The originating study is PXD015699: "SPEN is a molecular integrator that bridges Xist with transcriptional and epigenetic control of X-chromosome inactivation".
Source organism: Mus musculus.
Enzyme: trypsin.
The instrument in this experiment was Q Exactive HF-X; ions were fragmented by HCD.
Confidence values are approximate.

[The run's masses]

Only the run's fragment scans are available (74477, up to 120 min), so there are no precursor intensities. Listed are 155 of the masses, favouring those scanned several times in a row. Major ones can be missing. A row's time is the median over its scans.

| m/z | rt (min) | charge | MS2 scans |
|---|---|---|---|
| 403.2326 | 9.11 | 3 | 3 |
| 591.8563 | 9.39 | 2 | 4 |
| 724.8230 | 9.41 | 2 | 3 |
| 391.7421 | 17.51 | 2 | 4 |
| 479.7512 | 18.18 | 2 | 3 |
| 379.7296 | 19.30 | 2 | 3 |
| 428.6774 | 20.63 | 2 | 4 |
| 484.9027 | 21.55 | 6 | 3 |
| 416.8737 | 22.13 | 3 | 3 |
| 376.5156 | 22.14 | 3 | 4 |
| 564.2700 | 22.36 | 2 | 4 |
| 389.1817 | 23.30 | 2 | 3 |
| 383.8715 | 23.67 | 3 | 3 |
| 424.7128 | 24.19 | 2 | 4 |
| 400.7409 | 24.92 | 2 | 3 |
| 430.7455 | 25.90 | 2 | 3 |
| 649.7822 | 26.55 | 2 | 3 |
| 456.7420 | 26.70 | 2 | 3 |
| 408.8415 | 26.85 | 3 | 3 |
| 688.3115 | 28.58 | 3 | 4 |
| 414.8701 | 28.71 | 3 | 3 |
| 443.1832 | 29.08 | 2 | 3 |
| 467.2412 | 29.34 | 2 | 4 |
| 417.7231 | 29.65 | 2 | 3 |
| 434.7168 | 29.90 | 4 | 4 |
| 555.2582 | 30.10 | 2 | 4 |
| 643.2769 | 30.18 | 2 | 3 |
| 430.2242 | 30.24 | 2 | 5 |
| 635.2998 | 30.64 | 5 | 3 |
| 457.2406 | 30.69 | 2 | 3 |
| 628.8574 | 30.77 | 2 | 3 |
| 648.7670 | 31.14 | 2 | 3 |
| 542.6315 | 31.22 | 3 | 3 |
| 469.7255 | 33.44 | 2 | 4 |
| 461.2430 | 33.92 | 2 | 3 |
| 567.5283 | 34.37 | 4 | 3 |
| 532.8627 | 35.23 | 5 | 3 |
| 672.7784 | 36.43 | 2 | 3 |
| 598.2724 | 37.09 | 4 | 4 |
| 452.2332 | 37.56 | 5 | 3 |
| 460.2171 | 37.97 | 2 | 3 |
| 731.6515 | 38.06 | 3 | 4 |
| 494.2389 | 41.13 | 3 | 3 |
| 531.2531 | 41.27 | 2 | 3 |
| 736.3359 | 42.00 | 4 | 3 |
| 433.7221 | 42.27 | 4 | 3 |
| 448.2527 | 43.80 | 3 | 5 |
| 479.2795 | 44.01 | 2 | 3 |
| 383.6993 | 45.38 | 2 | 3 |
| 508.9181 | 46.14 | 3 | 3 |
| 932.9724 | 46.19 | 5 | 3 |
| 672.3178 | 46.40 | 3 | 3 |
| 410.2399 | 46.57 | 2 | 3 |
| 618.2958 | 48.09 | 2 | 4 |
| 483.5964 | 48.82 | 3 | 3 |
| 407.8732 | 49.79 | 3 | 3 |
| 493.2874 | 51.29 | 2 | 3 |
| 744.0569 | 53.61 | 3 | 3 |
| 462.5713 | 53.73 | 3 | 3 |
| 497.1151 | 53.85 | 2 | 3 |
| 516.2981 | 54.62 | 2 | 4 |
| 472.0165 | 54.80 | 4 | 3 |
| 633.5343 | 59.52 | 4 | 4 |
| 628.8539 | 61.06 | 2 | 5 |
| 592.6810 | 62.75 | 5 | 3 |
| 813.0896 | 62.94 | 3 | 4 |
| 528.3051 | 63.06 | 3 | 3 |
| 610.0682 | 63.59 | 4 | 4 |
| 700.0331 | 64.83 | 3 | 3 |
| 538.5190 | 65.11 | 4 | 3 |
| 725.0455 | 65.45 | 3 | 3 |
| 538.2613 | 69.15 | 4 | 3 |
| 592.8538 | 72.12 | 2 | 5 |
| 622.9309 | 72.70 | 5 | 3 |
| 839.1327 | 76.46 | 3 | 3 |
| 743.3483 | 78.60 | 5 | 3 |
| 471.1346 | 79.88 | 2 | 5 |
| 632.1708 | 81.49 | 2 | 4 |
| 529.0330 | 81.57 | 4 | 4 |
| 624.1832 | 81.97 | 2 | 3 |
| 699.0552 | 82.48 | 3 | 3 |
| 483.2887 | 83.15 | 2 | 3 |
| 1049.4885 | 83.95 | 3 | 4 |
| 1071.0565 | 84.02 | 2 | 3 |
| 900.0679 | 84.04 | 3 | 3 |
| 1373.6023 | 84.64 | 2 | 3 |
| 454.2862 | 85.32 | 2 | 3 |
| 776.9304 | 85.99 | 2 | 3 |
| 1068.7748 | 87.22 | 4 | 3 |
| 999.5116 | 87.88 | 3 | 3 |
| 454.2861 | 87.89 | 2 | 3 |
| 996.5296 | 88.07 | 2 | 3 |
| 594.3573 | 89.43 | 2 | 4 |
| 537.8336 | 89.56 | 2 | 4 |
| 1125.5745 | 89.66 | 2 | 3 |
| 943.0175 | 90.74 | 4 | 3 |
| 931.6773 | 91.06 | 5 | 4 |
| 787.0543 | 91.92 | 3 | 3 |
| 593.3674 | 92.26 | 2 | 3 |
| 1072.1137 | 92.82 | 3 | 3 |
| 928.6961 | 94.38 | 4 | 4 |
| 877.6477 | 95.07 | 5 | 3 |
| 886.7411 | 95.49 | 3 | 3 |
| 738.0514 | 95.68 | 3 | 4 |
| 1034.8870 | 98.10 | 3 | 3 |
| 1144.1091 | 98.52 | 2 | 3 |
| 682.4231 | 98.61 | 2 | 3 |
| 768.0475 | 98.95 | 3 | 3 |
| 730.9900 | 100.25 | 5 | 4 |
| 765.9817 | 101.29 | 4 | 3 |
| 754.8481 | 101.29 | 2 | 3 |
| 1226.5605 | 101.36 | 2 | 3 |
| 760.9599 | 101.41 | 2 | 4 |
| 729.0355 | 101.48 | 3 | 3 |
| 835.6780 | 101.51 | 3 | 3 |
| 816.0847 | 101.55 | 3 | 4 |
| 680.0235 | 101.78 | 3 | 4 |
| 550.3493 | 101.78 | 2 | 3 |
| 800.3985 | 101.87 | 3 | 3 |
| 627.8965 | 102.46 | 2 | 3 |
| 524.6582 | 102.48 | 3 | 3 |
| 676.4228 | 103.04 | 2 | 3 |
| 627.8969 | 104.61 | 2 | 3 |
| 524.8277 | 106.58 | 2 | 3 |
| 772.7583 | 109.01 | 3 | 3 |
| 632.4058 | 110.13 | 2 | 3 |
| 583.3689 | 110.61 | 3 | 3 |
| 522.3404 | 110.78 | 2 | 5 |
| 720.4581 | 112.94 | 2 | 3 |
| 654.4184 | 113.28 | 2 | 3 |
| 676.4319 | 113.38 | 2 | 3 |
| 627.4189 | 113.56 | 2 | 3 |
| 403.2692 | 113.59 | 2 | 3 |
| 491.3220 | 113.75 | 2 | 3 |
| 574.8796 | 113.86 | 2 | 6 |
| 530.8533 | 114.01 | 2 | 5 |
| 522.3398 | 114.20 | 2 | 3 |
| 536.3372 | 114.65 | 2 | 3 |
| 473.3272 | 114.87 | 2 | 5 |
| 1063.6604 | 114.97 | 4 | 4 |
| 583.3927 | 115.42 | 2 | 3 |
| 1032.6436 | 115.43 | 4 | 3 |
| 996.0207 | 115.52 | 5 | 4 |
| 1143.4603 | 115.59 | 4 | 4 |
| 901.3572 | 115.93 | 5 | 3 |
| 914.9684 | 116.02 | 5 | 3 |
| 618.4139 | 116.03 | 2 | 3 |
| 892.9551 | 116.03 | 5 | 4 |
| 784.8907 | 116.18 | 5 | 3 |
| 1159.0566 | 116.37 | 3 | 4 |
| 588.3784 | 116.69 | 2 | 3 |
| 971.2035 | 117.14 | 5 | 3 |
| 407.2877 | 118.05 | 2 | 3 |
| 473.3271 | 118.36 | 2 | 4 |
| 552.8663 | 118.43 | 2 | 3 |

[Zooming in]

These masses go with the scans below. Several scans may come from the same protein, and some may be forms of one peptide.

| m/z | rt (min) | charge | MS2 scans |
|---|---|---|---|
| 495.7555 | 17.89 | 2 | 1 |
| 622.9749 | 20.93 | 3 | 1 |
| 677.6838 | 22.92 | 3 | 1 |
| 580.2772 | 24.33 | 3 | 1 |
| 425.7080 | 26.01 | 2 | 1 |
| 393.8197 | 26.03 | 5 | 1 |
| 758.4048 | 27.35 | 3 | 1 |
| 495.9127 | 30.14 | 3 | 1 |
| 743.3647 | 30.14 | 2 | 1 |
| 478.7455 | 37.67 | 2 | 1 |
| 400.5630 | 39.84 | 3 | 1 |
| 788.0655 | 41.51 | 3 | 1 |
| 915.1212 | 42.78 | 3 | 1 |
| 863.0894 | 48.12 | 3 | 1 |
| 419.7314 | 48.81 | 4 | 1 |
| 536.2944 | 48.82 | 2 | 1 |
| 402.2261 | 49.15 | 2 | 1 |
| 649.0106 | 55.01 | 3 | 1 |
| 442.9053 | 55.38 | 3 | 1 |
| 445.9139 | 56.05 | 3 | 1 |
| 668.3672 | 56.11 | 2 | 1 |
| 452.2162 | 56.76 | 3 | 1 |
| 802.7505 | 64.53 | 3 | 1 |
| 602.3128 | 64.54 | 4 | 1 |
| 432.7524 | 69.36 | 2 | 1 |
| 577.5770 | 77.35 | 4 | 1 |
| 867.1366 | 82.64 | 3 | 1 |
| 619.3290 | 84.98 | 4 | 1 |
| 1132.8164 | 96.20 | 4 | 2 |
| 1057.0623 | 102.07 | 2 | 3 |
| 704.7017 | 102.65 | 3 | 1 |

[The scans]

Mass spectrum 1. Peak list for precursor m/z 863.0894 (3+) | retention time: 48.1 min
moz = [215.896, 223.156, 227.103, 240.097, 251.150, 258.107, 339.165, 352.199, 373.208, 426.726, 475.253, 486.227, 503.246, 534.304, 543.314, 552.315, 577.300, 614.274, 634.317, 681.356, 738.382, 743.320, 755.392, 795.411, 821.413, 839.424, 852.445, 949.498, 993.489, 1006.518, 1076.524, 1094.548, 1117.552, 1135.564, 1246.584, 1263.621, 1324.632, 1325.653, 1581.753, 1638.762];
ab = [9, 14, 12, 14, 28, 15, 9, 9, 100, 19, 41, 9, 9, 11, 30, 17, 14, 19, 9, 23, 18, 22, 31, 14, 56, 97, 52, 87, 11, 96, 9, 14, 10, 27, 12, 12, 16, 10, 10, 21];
Call: HLTTVEGTPGTTEQEGPPPDGLPEK [confident]
Peak assignments: 373.21: y(3); 543.31: y(5); 755.39: y(7); 852.45: y(8); 426.73: y(8)++; 949.50: y(9); 475.25: y(9)++; 1006.52: y(10); 1135.56: y(11); 1263.62: y(12); 251.15: b(2); 352.20: b(3); 552.32: b(5); 681.36: b(6); 738.38: b(7); 839.42: b(8); 1094.55: b(11); 1324.63: b(13); 1638.76: b(16); 1117.55: y(11)-H2O; 1246.58: y(12)-NH3; 534.30: b(5)-H2O; 821.41: b(8)-H2O; 223.16: a(2); 227.10: internal PE; 240.10: internal EQ-H2O; 258.11: internal EQ; 577.30: internal PPPDGL; 614.27: internal PGTTEQ

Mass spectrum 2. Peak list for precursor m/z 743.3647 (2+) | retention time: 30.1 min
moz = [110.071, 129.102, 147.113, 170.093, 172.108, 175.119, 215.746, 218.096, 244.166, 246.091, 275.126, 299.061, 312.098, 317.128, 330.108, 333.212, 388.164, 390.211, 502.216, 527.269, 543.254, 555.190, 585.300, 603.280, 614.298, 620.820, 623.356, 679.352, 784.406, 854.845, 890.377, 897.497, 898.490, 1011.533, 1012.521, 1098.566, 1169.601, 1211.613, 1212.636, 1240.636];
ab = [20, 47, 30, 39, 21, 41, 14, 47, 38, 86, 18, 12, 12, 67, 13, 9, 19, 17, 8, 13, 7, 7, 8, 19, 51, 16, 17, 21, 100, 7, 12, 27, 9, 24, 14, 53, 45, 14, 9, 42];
Call: NMAASNIGISHSQR [confident]
Peak assignments: 175.12: y(1); 390.21: y(3); 527.27: y(4); 614.30: y(5); 784.41: y(7); 897.50: y(8); 1011.53: y(9); 1098.57: y(10); 1169.60: y(11); 585.30: y(11)++; 1240.64: y(12); 620.82: y(12)++; 246.09: b(2); 317.13: b(3); 388.16: b(4); 218.10: a(2); 110.07: immonium H

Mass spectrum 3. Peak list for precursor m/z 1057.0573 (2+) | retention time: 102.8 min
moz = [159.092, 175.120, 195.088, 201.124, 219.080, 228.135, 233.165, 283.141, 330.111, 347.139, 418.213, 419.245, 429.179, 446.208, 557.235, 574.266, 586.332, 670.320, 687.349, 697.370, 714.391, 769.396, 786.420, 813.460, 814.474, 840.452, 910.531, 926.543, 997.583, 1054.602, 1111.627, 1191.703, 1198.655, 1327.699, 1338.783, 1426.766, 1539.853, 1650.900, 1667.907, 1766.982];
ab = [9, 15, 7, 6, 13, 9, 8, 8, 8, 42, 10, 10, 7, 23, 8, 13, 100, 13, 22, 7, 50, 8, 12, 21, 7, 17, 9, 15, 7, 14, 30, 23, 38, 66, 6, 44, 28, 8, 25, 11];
Call: LFGDPDEFPLAHLLQPFR at M+1 [leaning]
Peak assignments: 175.12: y(1); 419.25: y(3); 910.53: y(7); 1191.70: y(10); 1338.78: y(11); 840.45: y(14)++; 670.32: b(12)++; 233.17: a(2)

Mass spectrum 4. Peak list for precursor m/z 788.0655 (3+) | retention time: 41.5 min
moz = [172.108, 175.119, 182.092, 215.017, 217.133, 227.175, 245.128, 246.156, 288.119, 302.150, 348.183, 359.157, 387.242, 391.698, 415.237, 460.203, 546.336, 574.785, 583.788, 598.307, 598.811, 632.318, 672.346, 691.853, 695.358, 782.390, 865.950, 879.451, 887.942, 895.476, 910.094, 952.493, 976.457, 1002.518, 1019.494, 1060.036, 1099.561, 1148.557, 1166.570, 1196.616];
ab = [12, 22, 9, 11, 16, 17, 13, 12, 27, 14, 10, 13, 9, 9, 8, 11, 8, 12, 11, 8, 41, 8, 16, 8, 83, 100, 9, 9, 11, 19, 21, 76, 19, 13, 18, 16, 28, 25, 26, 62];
Call: SAEATKESSKFPFGISPAQSHR [confident]
Peak assignments: 175.12: y(1); 598.31: y(5); 695.36: y(6); 348.18: y(6)++; 782.39: y(7); 391.70: y(7)++; 895.48: y(8); 952.49: y(9); 1099.56: y(10); 1196.62: y(11); 598.81: y(11)++; 672.35: y(12)++; 887.94: y(16)++; 1002.52: y(18)++; 288.12: b(3); 359.16: b(4); 460.20: b(5); 1019.49: b(10); 1166.57: b(11); 583.79: b(11)++; 632.32: b(12)++; 1148.56: b(11)-H2O; 574.79: b(11)-H2O++; 217.13: internal FP-CO; 245.13: internal FP; 302.15: internal PFG

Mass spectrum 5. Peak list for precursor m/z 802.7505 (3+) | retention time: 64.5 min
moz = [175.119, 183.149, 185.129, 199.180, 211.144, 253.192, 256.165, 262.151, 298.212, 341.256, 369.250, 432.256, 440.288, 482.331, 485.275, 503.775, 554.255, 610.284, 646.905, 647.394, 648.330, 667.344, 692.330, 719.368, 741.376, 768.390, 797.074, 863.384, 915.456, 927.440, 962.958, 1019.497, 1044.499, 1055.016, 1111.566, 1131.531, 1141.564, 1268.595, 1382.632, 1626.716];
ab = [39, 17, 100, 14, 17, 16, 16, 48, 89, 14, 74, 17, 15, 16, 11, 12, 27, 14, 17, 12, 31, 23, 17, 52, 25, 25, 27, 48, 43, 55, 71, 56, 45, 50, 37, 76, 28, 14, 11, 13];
Call: ALLALAKVDENHSEFTLYESR [confident]
Peak assignments: 175.12: y(1); 262.15: y(2); 554.26: y(4); 667.34: y(5); 768.39: y(6); 915.46: y(7); 1044.50: y(8); 1131.53: y(9); 1268.60: y(10); 1382.63: y(11); 1626.72: y(13); 863.38: y(14)++; 927.44: y(15)++; 962.96: y(16)++; 1019.50: y(17)++; 1055.02: y(18)++; 1111.57: y(19)++; 741.38: y(19)+++; 185.13: b(2); 298.21: b(3); 369.25: b(4); 482.33: b(5); 341.26: a(4); 797.07: p-NH3+++; 256.17: internal ALA

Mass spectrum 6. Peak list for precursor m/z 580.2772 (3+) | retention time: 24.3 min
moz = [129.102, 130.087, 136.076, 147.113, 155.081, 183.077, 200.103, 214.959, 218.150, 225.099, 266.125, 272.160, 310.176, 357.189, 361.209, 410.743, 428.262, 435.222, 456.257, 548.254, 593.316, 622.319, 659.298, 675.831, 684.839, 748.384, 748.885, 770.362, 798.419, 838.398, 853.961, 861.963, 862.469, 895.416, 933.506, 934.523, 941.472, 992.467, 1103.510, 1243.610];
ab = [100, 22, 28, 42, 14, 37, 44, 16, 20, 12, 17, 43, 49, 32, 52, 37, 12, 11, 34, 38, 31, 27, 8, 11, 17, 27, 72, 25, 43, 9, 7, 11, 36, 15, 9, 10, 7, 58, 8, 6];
Call: AQGPQHQPGSEGPSYAK [fairly confident]
Peak assignments: 147.11: y(1); 218.15: y(2); 622.32: y(6); 838.40: y(8); 895.42: y(9); 992.47: y(10); 770.36: y(15)++; 200.10: b(2); 129.10: y(1)-H2O; 130.09: y(1)-NH3; 1103.51: y(11)-NH3; 183.08: b(2)-NH3; 136.08: immonium Y

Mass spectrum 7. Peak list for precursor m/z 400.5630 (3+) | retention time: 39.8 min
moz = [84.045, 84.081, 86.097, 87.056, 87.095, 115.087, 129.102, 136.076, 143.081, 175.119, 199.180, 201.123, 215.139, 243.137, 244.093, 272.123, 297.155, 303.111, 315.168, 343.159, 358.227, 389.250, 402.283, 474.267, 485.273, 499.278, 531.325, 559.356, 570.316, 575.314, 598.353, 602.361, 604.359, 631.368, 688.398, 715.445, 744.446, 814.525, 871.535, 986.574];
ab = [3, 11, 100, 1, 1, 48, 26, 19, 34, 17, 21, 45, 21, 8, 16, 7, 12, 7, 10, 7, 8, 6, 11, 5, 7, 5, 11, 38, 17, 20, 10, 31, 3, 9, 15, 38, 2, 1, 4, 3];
Call: AAADGVLAEVRK [confident]
Peak assignments: 402.28: y(3); 531.33: y(4); 602.36: y(5); 715.45: y(6); 358.23: y(6)++; 871.54: y(8); 986.57: y(9); 143.08: b(2); 129.10: y(1)-H2O; 485.27: y(9)-NH3++; 115.09: a(2); 244.09: internal ADG; 272.12: internal DGV; 343.16: internal ADGV; 84.05: immonium E-H2O; 84.08: immonium K-NH3; 86.10: immonium L/I

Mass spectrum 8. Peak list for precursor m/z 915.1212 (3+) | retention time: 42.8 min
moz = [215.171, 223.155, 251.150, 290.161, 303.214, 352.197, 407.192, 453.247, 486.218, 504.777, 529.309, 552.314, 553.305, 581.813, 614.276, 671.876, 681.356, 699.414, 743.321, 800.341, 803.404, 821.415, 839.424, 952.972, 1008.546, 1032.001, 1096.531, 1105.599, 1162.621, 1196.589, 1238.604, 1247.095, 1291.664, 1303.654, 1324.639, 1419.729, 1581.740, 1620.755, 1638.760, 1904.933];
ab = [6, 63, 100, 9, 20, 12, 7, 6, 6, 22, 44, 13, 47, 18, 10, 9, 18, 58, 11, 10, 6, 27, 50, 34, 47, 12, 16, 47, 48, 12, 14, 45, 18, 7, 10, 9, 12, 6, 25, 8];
Relative to scan 1, the neutral mass is about 156.10 Da heavier. Recurring here: that scan's b(2), b(3), b(5), b(6), b(8), b(13) and b(16). Shifted by that mass, divided by the ion's charge: that scan's y(3) to 529.31 (y(4) here), y(5) to 699.41 (y(6) here), y(8) to 1008.55 (y(9) here), y(8)++ to 504.78 (y(9)++ here), y(9) to 1105.60 (y(10) here).
Call: HLTTVEGTPGTTEQEGPPPDGLPEKR [confident]
Peak assignments: 303.21: y(2); 529.31: y(4); 699.41: y(6); 1008.55: y(9); 504.78: y(9)++; 1105.60: y(10); 553.31: y(10)++; 1162.62: y(11); 581.81: y(11)++; 1291.66: y(12); 1419.73: y(13); 1904.93: y(18); 952.97: y(18)++; 1032.00: y(20)++; 1096.53: y(21)++; 1196.59: y(23)++; 1303.65: y(25)++; 251.15: b(2); 352.20: b(3); 453.25: b(4); 552.31: b(5); 681.36: b(6); 839.42: b(8); 1324.64: b(13); 1581.74: b(15); 1638.76: b(16); 1238.60: y(24)-NH3++; 821.42: b(8)-H2O; 1620.76: b(16)-H2O; 223.16: a(2); 407.19: internal PPPD; 486.22: internal PGTTE; 614.28: internal PGTTEQ

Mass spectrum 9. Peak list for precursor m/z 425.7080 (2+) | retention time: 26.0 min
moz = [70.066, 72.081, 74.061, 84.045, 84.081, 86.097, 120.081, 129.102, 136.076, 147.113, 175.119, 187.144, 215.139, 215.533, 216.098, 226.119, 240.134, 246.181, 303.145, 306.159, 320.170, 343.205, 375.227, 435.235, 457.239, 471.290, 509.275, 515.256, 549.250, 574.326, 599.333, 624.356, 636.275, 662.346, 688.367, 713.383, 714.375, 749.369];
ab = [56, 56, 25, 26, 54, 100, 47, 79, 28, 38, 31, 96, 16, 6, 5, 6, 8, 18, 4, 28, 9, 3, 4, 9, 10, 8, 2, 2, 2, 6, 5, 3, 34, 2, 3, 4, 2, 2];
Call: TLSQDMR [fairly confident]
Peak assignments: 175.12: y(1); 306.16: y(2); 549.25: y(4); 636.28: y(5); 749.37: y(6); 215.14: b(2); 74.06: a(1); 187.14: a(2); 84.05: immonium Q-NH3; 86.10: immonium L/I

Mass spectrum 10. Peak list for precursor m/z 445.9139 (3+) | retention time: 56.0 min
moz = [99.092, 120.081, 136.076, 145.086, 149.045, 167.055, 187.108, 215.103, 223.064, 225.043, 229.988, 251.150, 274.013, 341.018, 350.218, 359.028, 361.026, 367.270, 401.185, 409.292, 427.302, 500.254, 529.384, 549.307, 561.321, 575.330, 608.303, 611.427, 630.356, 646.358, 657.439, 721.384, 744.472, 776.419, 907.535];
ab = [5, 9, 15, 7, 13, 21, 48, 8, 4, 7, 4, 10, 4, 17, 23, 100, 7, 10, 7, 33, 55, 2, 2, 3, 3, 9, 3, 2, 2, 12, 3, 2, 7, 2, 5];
Call: DVDVYSQILRK [confident]
Peak assignments: 529.38: y(4); 657.44: y(5); 744.47: y(6); 907.54: y(7); 561.32: y(9)++; 215.10: b(2); 187.11: a(2); 136.08: immonium Y

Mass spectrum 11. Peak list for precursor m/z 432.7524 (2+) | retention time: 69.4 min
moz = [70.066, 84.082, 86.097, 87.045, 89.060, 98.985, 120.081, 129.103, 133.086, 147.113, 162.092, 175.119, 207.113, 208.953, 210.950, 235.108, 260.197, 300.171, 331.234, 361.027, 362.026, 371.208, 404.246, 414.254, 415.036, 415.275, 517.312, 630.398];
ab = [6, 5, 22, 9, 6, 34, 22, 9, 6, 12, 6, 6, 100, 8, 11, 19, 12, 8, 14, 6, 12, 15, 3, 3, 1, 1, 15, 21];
Call: SFLWALK [confident]
Peak assignments: 147.11: y(1); 260.20: y(2); 331.23: y(3); 517.31: y(4); 630.40: y(5); 235.11: b(2); 129.10: y(1)-H2O; 207.11: a(2); 300.17: internal LW; 371.21: internal LWA; 84.08: immonium K-NH3; 86.10: immonium L/I; 120.08: immonium F

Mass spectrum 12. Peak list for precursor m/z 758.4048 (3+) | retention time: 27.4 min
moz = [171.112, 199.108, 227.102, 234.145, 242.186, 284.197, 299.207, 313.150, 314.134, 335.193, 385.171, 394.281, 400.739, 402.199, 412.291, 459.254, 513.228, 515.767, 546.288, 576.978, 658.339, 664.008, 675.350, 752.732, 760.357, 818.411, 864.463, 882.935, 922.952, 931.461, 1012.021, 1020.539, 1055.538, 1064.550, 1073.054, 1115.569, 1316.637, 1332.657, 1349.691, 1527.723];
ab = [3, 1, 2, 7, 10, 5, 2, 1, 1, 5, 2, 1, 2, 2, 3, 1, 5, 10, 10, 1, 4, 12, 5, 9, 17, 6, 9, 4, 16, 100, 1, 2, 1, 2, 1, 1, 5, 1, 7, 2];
Call: LGIKPESAQPHRPTTNPNTSK [confident]
Peak assignments: 234.15: y(2); 335.19: y(3); 546.29: y(5); 1349.69: y(12); 675.35: y(12)++; 818.41: y(15)++; 882.94: y(16)++; 931.46: y(17)++; 664.01: y(18)+++; 171.11: b(2); 284.20: b(3); 412.29: b(4); 864.46: b(16)++; 1020.54: b(19)++; 1332.66: y(12)-NH3; 922.95: y(17)-NH3++; 394.28: b(4)-H2O; 1012.02: b(19)-NH3++; 1055.54: b(20)-NH3++; 752.73: p-NH3+++; 199.11: internal PT; 227.10: internal PE; 242.19: internal IK; 299.21: internal GIK; 313.15: internal TNP; 314.13: internal PES; 385.17: internal PESA; 513.23: internal PESAQ

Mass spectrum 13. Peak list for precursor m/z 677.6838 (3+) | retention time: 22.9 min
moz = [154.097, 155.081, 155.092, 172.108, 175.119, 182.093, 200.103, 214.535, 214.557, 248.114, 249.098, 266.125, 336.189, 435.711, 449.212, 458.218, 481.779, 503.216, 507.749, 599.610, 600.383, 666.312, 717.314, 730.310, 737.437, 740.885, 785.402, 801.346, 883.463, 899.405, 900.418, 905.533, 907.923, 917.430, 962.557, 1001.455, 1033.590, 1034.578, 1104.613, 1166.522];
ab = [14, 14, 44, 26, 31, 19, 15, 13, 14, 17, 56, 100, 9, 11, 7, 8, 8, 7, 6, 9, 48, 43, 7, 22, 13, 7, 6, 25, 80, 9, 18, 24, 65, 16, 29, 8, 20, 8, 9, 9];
Call: HQPTSTSSTAAGPAHPSKLR [confident]
Peak assignments: 175.12: y(1); 600.38: y(5); 737.44: y(6); 905.53: y(8); 962.56: y(9); 481.78: y(9)++; 1033.59: y(10); 1104.61: y(11); 883.46: y(18)++; 266.13: b(2); 182.09: b(3)++; 248.11: b(2)-H2O; 249.10: b(2)-NH3; 155.08: internal GP; 200.10: internal AAG

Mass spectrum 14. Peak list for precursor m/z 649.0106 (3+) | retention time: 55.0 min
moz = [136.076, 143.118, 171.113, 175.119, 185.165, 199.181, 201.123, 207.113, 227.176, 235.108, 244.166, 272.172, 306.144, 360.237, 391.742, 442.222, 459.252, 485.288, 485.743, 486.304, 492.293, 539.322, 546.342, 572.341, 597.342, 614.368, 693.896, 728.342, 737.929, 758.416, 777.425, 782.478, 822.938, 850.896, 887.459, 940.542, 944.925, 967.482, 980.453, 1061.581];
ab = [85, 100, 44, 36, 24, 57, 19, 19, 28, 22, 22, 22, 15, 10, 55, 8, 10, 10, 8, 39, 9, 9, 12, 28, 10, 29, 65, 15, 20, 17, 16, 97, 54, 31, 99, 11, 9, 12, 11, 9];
Call: GLEEEPRGVISYQTLPR at M+1 [confident]
Peak assignments: 175.12: y(1); 272.17: y(2); 486.30: y(4); 614.37: y(5); 777.43: y(6); 693.90: y(12)++; 758.42: y(13)++; 822.94: y(14)++; 887.46: y(15)++; 171.11: b(2); 967.48: b(9); 597.34: y(5)-NH3; 143.12: a(2); 201.12: internal IS; 136.08: immonium Y

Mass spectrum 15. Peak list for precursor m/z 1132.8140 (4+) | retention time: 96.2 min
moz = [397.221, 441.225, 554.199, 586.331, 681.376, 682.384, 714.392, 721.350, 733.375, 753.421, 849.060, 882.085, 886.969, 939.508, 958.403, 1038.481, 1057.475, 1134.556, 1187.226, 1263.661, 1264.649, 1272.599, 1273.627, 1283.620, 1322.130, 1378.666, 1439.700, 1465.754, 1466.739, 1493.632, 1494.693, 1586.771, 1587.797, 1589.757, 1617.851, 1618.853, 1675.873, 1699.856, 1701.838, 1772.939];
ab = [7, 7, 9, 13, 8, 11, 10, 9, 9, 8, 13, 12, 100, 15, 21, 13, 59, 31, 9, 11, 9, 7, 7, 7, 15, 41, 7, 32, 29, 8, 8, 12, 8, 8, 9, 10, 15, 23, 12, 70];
Call: HDWDQYLVPSDHPKGNSVPQGWVLPPLPSNDIWATAIQLH [fairly confident]
Peak assignments: 397.22: y(3); 682.38: y(6); 753.42: y(7); 939.51: y(8); 1465.75: y(13); 733.38: y(13)++; 1675.87: y(15); 1772.94: y(16); 886.97: y(16)++; 554.20: b(4); 958.40: b(7); 1057.48: b(8); 1493.63: b(12); 1038.48: b(18)++; 1272.60: b(22)++; 1322.13: b(23)++; 1378.67: b(24)++; 1263.66: y(11)-H2O; 1264.65: y(11)-NH3; 1466.74: b(26)-H2O++; 681.38: internal PQGWVL

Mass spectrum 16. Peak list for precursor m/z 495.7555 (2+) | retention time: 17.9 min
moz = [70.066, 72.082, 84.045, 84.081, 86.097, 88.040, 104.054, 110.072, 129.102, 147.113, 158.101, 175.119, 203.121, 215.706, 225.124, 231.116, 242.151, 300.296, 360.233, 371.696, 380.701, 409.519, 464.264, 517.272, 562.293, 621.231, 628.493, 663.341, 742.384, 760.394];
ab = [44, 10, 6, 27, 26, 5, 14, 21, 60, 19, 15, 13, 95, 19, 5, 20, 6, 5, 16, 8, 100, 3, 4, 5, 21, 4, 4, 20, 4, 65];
Call: MVPTSDKGR [confident]
Peak assignments: 175.12: y(1); 360.23: y(3); 562.29: y(5); 663.34: y(6); 760.39: y(7); 380.70: y(7)++; 231.12: b(2); 742.38: y(7)-H2O; 371.70: y(7)-H2O++; 203.12: a(2); 70.07: immonium P; 72.08: immonium V; 84.08: immonium K-NH3; 88.04: immonium D; 104.05: immonium M

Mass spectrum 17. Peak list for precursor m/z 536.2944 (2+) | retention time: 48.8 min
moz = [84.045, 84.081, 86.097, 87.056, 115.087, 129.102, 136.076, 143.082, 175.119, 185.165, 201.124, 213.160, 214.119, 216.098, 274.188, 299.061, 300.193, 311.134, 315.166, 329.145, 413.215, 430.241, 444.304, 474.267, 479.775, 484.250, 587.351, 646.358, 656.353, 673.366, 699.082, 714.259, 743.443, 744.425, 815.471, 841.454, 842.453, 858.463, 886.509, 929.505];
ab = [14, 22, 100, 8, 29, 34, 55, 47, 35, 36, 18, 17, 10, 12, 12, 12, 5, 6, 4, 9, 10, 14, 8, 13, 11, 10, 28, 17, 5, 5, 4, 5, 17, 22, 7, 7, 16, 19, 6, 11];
Against scan 7, the neutral mass is about 128.09 Da lighter. Shared peaks include that scan's b(2). Moved by the same mass: scan 7's y(3) to 274.19 (y(2) here), y(5) to 474.27 (y(4) here), y(6) to 587.35 (y(5) here), y(8) to 743.44 (y(7) here), y(9) to 858.46 (y(8) here).
Call: AAADGVLAEVR [confident]
Peak assignments: 175.12: y(1); 274.19: y(2); 474.27: y(4); 587.35: y(5); 743.44: y(7); 858.46: y(8); 929.51: y(9); 143.08: b(2); 214.12: b(3); 329.15: b(4); 311.13: b(4)-H2O; 115.09: a(2); 185.17: internal VL-CO; 213.16: internal VL; 84.05: immonium E-H2O; 86.10: immonium L/I

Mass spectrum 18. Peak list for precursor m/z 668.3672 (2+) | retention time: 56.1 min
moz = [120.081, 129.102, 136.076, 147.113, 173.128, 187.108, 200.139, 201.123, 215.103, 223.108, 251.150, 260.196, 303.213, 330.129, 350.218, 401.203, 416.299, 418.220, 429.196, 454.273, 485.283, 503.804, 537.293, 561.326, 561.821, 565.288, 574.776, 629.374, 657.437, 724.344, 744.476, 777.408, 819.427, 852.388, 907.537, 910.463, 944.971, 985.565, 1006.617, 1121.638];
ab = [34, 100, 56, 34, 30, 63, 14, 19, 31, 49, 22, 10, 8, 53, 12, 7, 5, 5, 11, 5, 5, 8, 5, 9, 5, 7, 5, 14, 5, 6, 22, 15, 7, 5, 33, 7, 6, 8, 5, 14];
Same neutral mass as scan 10, at another charge and at about the same time. Shared peaks include that scan's b(2), y(5), y(6), y(7) and y(9)++.
Call: DVDVYSQILRK [confident]
Peak assignments: 147.11: y(1); 303.21: y(2); 416.30: y(3); 657.44: y(5); 744.48: y(6); 907.54: y(7); 454.27: y(7)++; 1006.62: y(8); 503.80: y(8)++; 1121.64: y(9); 561.33: y(9)++; 215.10: b(2); 330.13: b(3); 429.20: b(4); 129.10: y(1)-H2O; 187.11: a(2); 401.20: a(4); 136.08: immonium Y

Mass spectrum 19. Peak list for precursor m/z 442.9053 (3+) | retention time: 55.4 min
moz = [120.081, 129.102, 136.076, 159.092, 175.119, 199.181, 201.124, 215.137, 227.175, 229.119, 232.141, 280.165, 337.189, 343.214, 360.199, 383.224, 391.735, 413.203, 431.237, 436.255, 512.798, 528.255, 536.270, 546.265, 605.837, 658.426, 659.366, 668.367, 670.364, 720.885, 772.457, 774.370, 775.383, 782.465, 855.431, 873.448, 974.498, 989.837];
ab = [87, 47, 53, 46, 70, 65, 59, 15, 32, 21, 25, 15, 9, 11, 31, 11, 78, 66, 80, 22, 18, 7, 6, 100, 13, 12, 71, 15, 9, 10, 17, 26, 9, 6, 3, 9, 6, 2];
Call: VGVPTVDLDAQGR [confident]
Peak assignments: 175.12: y(1); 232.14: y(2); 360.20: y(3); 431.24: y(4); 546.27: y(5); 774.37: y(7); 873.45: y(8); 974.50: y(9); 536.27: y(10)++; 668.37: b(7); 528.26: y(5)-H2O; 855.43: y(8)-H2O; 436.26: b(5)-H2O; 129.10: a(2); 413.20: internal PTVD

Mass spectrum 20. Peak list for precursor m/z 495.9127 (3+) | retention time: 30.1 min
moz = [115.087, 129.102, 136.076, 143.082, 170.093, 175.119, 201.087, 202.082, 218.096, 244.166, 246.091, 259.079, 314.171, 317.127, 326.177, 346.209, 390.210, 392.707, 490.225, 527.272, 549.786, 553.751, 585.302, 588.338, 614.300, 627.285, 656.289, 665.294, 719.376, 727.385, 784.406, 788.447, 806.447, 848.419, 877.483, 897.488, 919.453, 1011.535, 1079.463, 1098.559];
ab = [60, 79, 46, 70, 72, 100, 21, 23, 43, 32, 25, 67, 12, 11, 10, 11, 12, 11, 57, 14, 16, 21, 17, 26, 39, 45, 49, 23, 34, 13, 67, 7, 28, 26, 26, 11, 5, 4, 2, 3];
Same neutral mass as scan 2, in a different charge state and at about the same time. The peaks in common include scan 2's y(3), y(4), y(5), y(7), y(8), y(9), y(10) and y(11)++.
Call: NMAASNIGISHSQR [confident]
Peak assignments: 175.12: y(1); 390.21: y(3); 527.27: y(4); 614.30: y(5); 727.39: y(6); 784.41: y(7); 392.71: y(7)++; 897.49: y(8); 1011.54: y(9); 1098.56: y(10); 549.79: y(10)++; 585.30: y(11)++; 246.09: b(2); 317.13: b(3); 218.10: a(2)
Probably co-isolated: AAEMELQAK/2 at m/z 495.75, with 143.08: b(2); 346.21: y(3); 588.34: y(5); 719.38: y(6); 848.42: y(7); 919.45: y(8)

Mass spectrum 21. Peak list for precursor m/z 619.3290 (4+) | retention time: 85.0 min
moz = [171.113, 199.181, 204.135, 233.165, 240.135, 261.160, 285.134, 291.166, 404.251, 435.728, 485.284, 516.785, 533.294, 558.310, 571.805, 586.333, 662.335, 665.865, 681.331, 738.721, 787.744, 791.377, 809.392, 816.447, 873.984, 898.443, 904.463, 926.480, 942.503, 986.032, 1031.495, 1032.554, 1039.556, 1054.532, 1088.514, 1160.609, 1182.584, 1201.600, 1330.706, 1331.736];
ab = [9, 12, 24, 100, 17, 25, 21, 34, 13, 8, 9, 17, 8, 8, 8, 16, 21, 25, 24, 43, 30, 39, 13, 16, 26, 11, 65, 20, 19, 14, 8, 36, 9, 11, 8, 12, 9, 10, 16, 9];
Call: LFNESHGIFVGLQKIEEELSGK [confident]
Peak assignments: 204.14: y(2); 291.17: y(3); 404.25: y(4); 533.29: y(5); 662.34: y(6); 791.38: y(7); 904.46: y(8); 1032.55: y(9); 516.79: y(9)++; 1160.61: y(10); 665.87: y(12)++; 873.98: y(16)++; 986.03: y(18)++; 738.72: y(20)+++; 787.74: y(21)+++; 261.16: b(2); 898.44: b(8); 1201.60: b(11); 571.81: y(10)-H2O++; 233.17: a(2); 171.11: internal GI

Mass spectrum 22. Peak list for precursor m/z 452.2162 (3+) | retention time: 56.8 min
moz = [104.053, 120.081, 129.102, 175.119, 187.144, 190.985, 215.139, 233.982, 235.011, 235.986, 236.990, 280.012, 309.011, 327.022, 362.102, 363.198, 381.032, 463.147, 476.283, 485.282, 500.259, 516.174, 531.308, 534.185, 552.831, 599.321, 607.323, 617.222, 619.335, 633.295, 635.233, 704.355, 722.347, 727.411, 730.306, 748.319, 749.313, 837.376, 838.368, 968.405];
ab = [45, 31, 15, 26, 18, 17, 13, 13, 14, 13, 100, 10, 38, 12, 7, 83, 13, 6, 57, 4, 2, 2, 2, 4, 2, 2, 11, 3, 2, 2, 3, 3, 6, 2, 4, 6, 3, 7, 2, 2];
Call: ITATMDDMLSTR [confident]
Peak assignments: 175.12: y(1); 363.20: y(3); 476.28: y(4); 607.32: y(5); 722.35: y(6); 837.38: y(7); 215.14: b(2); 633.30: b(6); 748.32: b(7); 500.26: b(5)-H2O; 730.31: b(7)-H2O; 187.14: a(2); 362.10: internal MDD; 463.15: internal TMDD; 104.05: immonium M

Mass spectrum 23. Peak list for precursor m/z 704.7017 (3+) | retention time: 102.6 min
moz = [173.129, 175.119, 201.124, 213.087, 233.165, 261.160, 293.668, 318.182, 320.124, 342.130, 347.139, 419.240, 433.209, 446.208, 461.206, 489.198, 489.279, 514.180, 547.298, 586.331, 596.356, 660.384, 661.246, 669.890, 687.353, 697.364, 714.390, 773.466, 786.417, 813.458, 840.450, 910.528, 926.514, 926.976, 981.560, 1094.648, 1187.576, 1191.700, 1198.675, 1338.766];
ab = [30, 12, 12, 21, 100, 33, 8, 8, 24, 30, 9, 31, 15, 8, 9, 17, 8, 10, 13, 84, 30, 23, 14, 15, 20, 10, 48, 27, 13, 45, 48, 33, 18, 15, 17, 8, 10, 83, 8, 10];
Call: LFGDPDEFPLAHLLQPFR [confident]
Peak assignments: 175.12: y(1); 419.24: y(3); 547.30: y(4); 660.38: y(5); 773.47: y(6); 910.53: y(7); 981.56: y(8); 1094.65: y(9); 1191.70: y(10); 596.36: y(10)++; 1338.77: y(11); 669.89: y(11)++; 840.45: y(14)++; 261.16: b(2); 318.18: b(3); 433.21: b(4); 233.17: a(2); 213.09: internal DP; 320.12: internal FGD; 342.13: internal PDE; 489.20: internal PDEF

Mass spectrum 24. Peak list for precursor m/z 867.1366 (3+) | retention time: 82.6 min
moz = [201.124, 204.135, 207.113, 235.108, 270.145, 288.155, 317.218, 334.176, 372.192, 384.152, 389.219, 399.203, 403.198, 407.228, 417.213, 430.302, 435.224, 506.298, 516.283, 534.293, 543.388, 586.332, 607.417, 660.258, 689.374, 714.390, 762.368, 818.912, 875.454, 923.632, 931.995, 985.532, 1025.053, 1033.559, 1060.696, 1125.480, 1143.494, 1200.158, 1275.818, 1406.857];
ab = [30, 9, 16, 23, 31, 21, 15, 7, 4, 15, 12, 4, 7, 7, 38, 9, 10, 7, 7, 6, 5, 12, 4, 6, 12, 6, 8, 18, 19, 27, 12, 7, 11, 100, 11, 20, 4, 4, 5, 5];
Call: SLSFVPGNDFEMSKHPGLLLILGK [confident]
Peak assignments: 204.14: y(2); 317.22: y(3); 430.30: y(4); 543.39: y(5); 923.63: y(9); 1060.70: y(10); 1275.82: y(12); 1406.86: y(13); 1033.56: y(19)++; 201.12: b(2); 288.16: b(3); 435.22: b(4); 534.29: b(5); 1025.05: y(19)-NH3++; 270.15: b(3)-H2O; 417.21: b(4)-H2O; 516.28: b(5)-H2O; 407.23: a(4); 506.30: a(5); 207.11: internal SF-CO; 235.11: internal SF; 334.18: internal SFV; 384.15: internal PGND; 607.42: internal PGLLLI

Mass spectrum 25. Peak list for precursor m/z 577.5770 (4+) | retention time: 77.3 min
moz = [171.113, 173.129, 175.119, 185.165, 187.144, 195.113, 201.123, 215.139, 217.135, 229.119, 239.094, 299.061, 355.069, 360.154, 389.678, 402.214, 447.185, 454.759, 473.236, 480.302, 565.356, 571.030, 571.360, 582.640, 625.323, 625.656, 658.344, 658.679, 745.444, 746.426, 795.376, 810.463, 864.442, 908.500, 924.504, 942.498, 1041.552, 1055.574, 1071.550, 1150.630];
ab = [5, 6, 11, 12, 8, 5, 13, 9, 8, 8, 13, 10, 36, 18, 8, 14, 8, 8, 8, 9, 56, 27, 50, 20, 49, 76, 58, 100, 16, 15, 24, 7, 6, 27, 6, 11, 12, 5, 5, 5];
Call: KSPFDIKVIEEIYEKEIVK [fairly confident]
Peak assignments: 745.44: y(6); 908.50: y(7); 454.76: y(7)++; 1150.63: y(9); 746.43: y(12)++; 810.46: y(13)++; 924.50: y(15)++

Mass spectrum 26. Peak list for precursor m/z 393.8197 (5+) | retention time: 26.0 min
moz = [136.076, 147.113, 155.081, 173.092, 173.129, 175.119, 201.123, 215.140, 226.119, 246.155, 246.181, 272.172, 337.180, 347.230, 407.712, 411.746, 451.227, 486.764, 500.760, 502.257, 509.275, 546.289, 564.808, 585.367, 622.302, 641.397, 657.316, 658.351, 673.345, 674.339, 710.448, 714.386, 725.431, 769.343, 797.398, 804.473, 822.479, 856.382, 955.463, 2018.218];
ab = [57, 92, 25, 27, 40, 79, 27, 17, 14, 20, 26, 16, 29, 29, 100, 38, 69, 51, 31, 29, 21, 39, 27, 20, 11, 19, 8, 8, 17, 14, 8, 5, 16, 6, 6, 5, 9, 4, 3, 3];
Call: RAVSREDSQIPGAHLTVK at M+1 [fairly confident]
Peak assignments: 147.11: y(1); 246.18: y(2); 347.23: y(3); 725.43: y(7); 822.48: y(8); 411.75: y(8)++; 407.71: b(7)++; 451.23: b(8)++; 502.26: b(14)+++; 804.47: y(8)-H2O; 226.12: internal PGA

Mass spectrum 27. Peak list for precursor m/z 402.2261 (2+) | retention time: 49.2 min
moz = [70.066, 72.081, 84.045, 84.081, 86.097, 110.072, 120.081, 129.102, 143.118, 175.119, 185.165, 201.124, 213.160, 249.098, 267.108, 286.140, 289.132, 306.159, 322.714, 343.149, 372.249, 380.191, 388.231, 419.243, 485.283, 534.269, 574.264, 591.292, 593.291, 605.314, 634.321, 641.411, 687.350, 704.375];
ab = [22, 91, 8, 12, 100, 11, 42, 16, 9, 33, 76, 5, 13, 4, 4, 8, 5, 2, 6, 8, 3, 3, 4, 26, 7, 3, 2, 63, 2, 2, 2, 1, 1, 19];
Call: VLGDLMR [confident]
Peak assignments: 175.12: y(1); 306.16: y(2); 419.24: y(3); 534.27: y(4); 591.29: y(5); 704.38: y(6); 213.16: b(2); 289.13: y(2)-NH3; 574.26: y(5)-NH3; 687.35: y(6)-NH3; 185.17: a(2); 286.14: internal LGD; 72.08: immonium V; 86.10: immonium L/I

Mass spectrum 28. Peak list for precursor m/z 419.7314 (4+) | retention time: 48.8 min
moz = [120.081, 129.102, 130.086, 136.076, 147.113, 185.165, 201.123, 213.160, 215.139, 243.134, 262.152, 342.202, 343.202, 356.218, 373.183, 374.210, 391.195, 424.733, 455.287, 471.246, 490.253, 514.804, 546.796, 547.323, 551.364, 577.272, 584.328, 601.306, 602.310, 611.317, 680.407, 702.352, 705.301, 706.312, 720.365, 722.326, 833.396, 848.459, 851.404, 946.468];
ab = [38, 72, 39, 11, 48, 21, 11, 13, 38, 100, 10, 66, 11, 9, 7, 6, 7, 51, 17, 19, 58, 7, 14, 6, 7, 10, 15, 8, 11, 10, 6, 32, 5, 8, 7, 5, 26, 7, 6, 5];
Call: IEVIEIMTDRGSGKK [confident]
Peak assignments: 147.11: y(1); 374.21: y(7)++; 848.46: y(8); 424.73: y(8)++; 490.25: y(9)++; 546.80: y(10)++; 611.32: y(11)++; 243.13: b(2); 342.20: b(3); 455.29: b(4); 584.33: b(5); 129.10: y(1)-H2O; 130.09: y(1)-NH3; 602.31: y(11)-H2O++; 215.14: a(2); 185.17: internal VI-CO; 213.16: internal VI; 356.22: internal IEI; 373.18: internal TDR; 471.25: internal EVIE

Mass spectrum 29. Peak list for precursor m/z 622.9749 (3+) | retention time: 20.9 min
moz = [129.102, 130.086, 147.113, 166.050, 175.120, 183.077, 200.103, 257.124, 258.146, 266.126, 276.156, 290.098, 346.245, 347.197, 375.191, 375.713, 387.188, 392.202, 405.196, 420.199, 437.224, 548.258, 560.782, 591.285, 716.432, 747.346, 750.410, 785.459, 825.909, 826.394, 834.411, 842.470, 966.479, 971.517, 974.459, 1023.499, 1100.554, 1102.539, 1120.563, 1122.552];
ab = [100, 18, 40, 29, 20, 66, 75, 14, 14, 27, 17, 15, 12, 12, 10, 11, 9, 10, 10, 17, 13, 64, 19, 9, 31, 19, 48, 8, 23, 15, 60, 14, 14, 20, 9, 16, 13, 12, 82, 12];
Compared with scan 6, this peptide measures about 128.09 Da heavier. Shared peaks include scan 6's b(2) and y(1). Shifted by that mass: scan 6's y(2) to 346.25 (y(3) here), y(6) to 750.41 (y(7) here), y(8) to 966.48 (y(9) here), y(9) to 1023.50 (y(10) here), y(10) to 1120.56 (y(11) here).
Call: AQGPQHQPGSEGPSYAKK [confident]
Peak assignments: 147.11: y(1); 346.25: y(3); 347.20: y(6)++; 750.41: y(7); 375.71: y(7)++; 966.48: y(9); 1023.50: y(10); 1120.56: y(11); 560.78: y(11)++; 834.41: y(16)++; 200.10: b(2); 257.12: b(3); 747.35: b(7); 129.10: y(1)-H2O; 130.09: y(1)-NH3; 1102.54: y(11)-H2O; 825.91: y(16)-NH3++; 183.08: b(2)-NH3; 826.39: b(8)-H2O; 266.13: internal QH; 420.20: internal GPQH

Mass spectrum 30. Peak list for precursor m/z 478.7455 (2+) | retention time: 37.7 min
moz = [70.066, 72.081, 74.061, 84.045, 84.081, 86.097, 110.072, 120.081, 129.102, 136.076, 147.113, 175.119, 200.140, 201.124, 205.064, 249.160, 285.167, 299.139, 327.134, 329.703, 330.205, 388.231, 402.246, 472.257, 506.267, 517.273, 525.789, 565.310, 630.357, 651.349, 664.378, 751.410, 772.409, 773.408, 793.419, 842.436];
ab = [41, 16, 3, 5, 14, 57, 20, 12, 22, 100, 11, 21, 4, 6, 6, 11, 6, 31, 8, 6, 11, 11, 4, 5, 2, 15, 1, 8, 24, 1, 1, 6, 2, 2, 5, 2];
Call: YYIEAAAR [confident]
Peak assignments: 175.12: y(1); 388.23: y(4); 517.27: y(5); 630.36: y(6); 793.42: y(7); 327.13: b(2); 299.14: a(2); 84.05: immonium E-H2O; 86.10: immonium L/I; 136.08: immonium Y

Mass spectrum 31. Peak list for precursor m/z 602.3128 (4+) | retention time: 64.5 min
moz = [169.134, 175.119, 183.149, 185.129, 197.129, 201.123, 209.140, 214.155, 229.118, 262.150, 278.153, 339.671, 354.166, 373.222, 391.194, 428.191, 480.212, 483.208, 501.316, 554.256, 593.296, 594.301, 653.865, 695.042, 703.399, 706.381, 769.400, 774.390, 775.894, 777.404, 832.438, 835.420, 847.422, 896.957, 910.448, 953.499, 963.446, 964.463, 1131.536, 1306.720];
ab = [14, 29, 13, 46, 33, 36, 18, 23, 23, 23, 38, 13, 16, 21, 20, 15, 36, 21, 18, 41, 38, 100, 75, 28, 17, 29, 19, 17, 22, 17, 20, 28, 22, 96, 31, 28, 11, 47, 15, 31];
Same neutral mass as scan 5, in a different charge state and at about the same time. Recurring here: that scan's b(2), y(1), y(2), y(4) and y(9).
Call: ALLALAKVDENHSEFTLYESR [fairly confident]
Peak assignments: 175.12: y(1); 262.15: y(2); 391.19: y(3); 554.26: y(4); 1131.54: y(9); 185.13: b(2)

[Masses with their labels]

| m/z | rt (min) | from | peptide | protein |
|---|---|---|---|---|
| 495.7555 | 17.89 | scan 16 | MVPTSDKGR | Eef2 |
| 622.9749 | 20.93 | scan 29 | AQGPQHQPGSEGPSYAKK | Timm50 |
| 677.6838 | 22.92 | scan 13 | HQPTSTSSTAAGPAHPSKLR | Ep400 |
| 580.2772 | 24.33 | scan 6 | AQGPQHQPGSEGPSYAK | Timm50 |
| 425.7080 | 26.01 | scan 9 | TLSQDMR | Mvb12a |
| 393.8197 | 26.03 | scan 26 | RAVSREDSQIPGAHLTVK at M+1 | a variant or close relative of Hnrnpa1 |
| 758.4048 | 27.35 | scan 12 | LGIKPESAQPHRPTTNPNTSK | Csrp2 |
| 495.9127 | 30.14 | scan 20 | NMAASNIGISHSQR | Kat6b |
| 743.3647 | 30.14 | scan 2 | NMAASNIGISHSQR | Kat6b |
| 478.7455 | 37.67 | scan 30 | YYIEAAAR | UPF0711 protein C18orf21 homolog (Q5XFZ0) |
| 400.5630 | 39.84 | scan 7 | AAADGVLAEVRK | Pdcd7 |
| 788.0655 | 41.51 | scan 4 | SAEATKESSKFPFGISPAQSHR | Arid1a |
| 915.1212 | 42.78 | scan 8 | HLTTVEGTPGTTEQEGPPPDGLPEKR | Arid1a |
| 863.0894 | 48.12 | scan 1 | HLTTVEGTPGTTEQEGPPPDGLPEK | Arid1a |
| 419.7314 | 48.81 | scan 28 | IEVIEIMTDRGSGKK | Hnrnpa1 |
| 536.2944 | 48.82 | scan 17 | AAADGVLAEVR | Pdcd7 |
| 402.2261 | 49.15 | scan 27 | VLGDLMR | Nup85 |
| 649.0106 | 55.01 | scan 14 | GLEEEPRGVISYQTLPR at M+1 | Plekha5 |
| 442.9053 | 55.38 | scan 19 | VGVPTVDLDAQGR | Aqr |
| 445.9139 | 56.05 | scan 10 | DVDVYSQILRK | Nup85 |
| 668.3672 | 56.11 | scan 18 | DVDVYSQILRK | Nup85 |
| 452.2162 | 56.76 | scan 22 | ITATMDDMLSTR | Arid1a |
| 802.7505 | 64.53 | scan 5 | ALLALAKVDENHSEFTLYESR | Arid1a |
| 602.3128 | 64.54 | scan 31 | ALLALAKVDENHSEFTLYESR | Arid1a |
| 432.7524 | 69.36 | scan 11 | SFLWALK | UPF0711 protein C18orf21 homolog (Q5XFZ0) |
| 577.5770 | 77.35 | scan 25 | KSPFDIKVIEEIYEKEIVK | Aqr |
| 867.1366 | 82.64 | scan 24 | SLSFVPGNDFEMSKHPGLLLILGK | Arid1a |
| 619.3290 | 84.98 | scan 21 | LFNESHGIFVGLQKIEEELSGK | Nup85 |
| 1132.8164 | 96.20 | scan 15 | HDWDQYLVPSDHPKGNSVPQGWVLPPLPSNDIWATAIQLH | Pdcd7 |
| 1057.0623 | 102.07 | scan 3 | LFGDPDEFPLAHLLQPFR at M+1 (uncertain) | Pdcd7, if the peptide is right |
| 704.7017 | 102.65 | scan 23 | LFGDPDEFPLAHLLQPFR | Pdcd7 |

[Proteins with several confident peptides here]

- Scans 1, 4, 5, 8, 22, 24 and 31: 6 peptides of AT-rich interactive domain-containing protein 1A (Arid1a, A2BH40). These scans cover residues 1879-1916, 1927-1948, 1988-2011 and 2235-2255 of its 2283 residues.
- Scans 6 and 29: 2 peptides of Mitochondrial import inner membrane translocase subunit TIM50 (Timm50, Q9D880). These scans cover residues 48-65 of its 353 residues.
- Scans 7, 15, 17 and 23: 4 peptides of Programmed cell death protein 7 (Pdcd7, Q9WTY1). These scans cover residues 293-304, 408-425 and 443-482 of its 482 residues. Scan 3 may belong here too.
- Scans 10, 18, 21 and 27: 3 peptides of Nuclear pore complex protein Nup85 (Nup85, Q8R480). These scans cover residues 60-92 and 232-238 of its 656 residues.
- Scans 11 and 30: 2 peptides of UPF0711 protein C18orf21 homolog (Q5XFZ0). These scans cover residues 5-12 and 119-125 of its 217 residues.
- Scans 19 and 25: 2 peptides of RNA helicase aquarius (Aqr, Q8CFQ3). These scans cover residues 38-56 and 1130-1142 of its 1481 residues.
- Scans 26 and 28: 2 peptides of Heterogeneous nuclear ribonucleoprotein A1 (Hnrnpa1, P49312) or of its close relatives.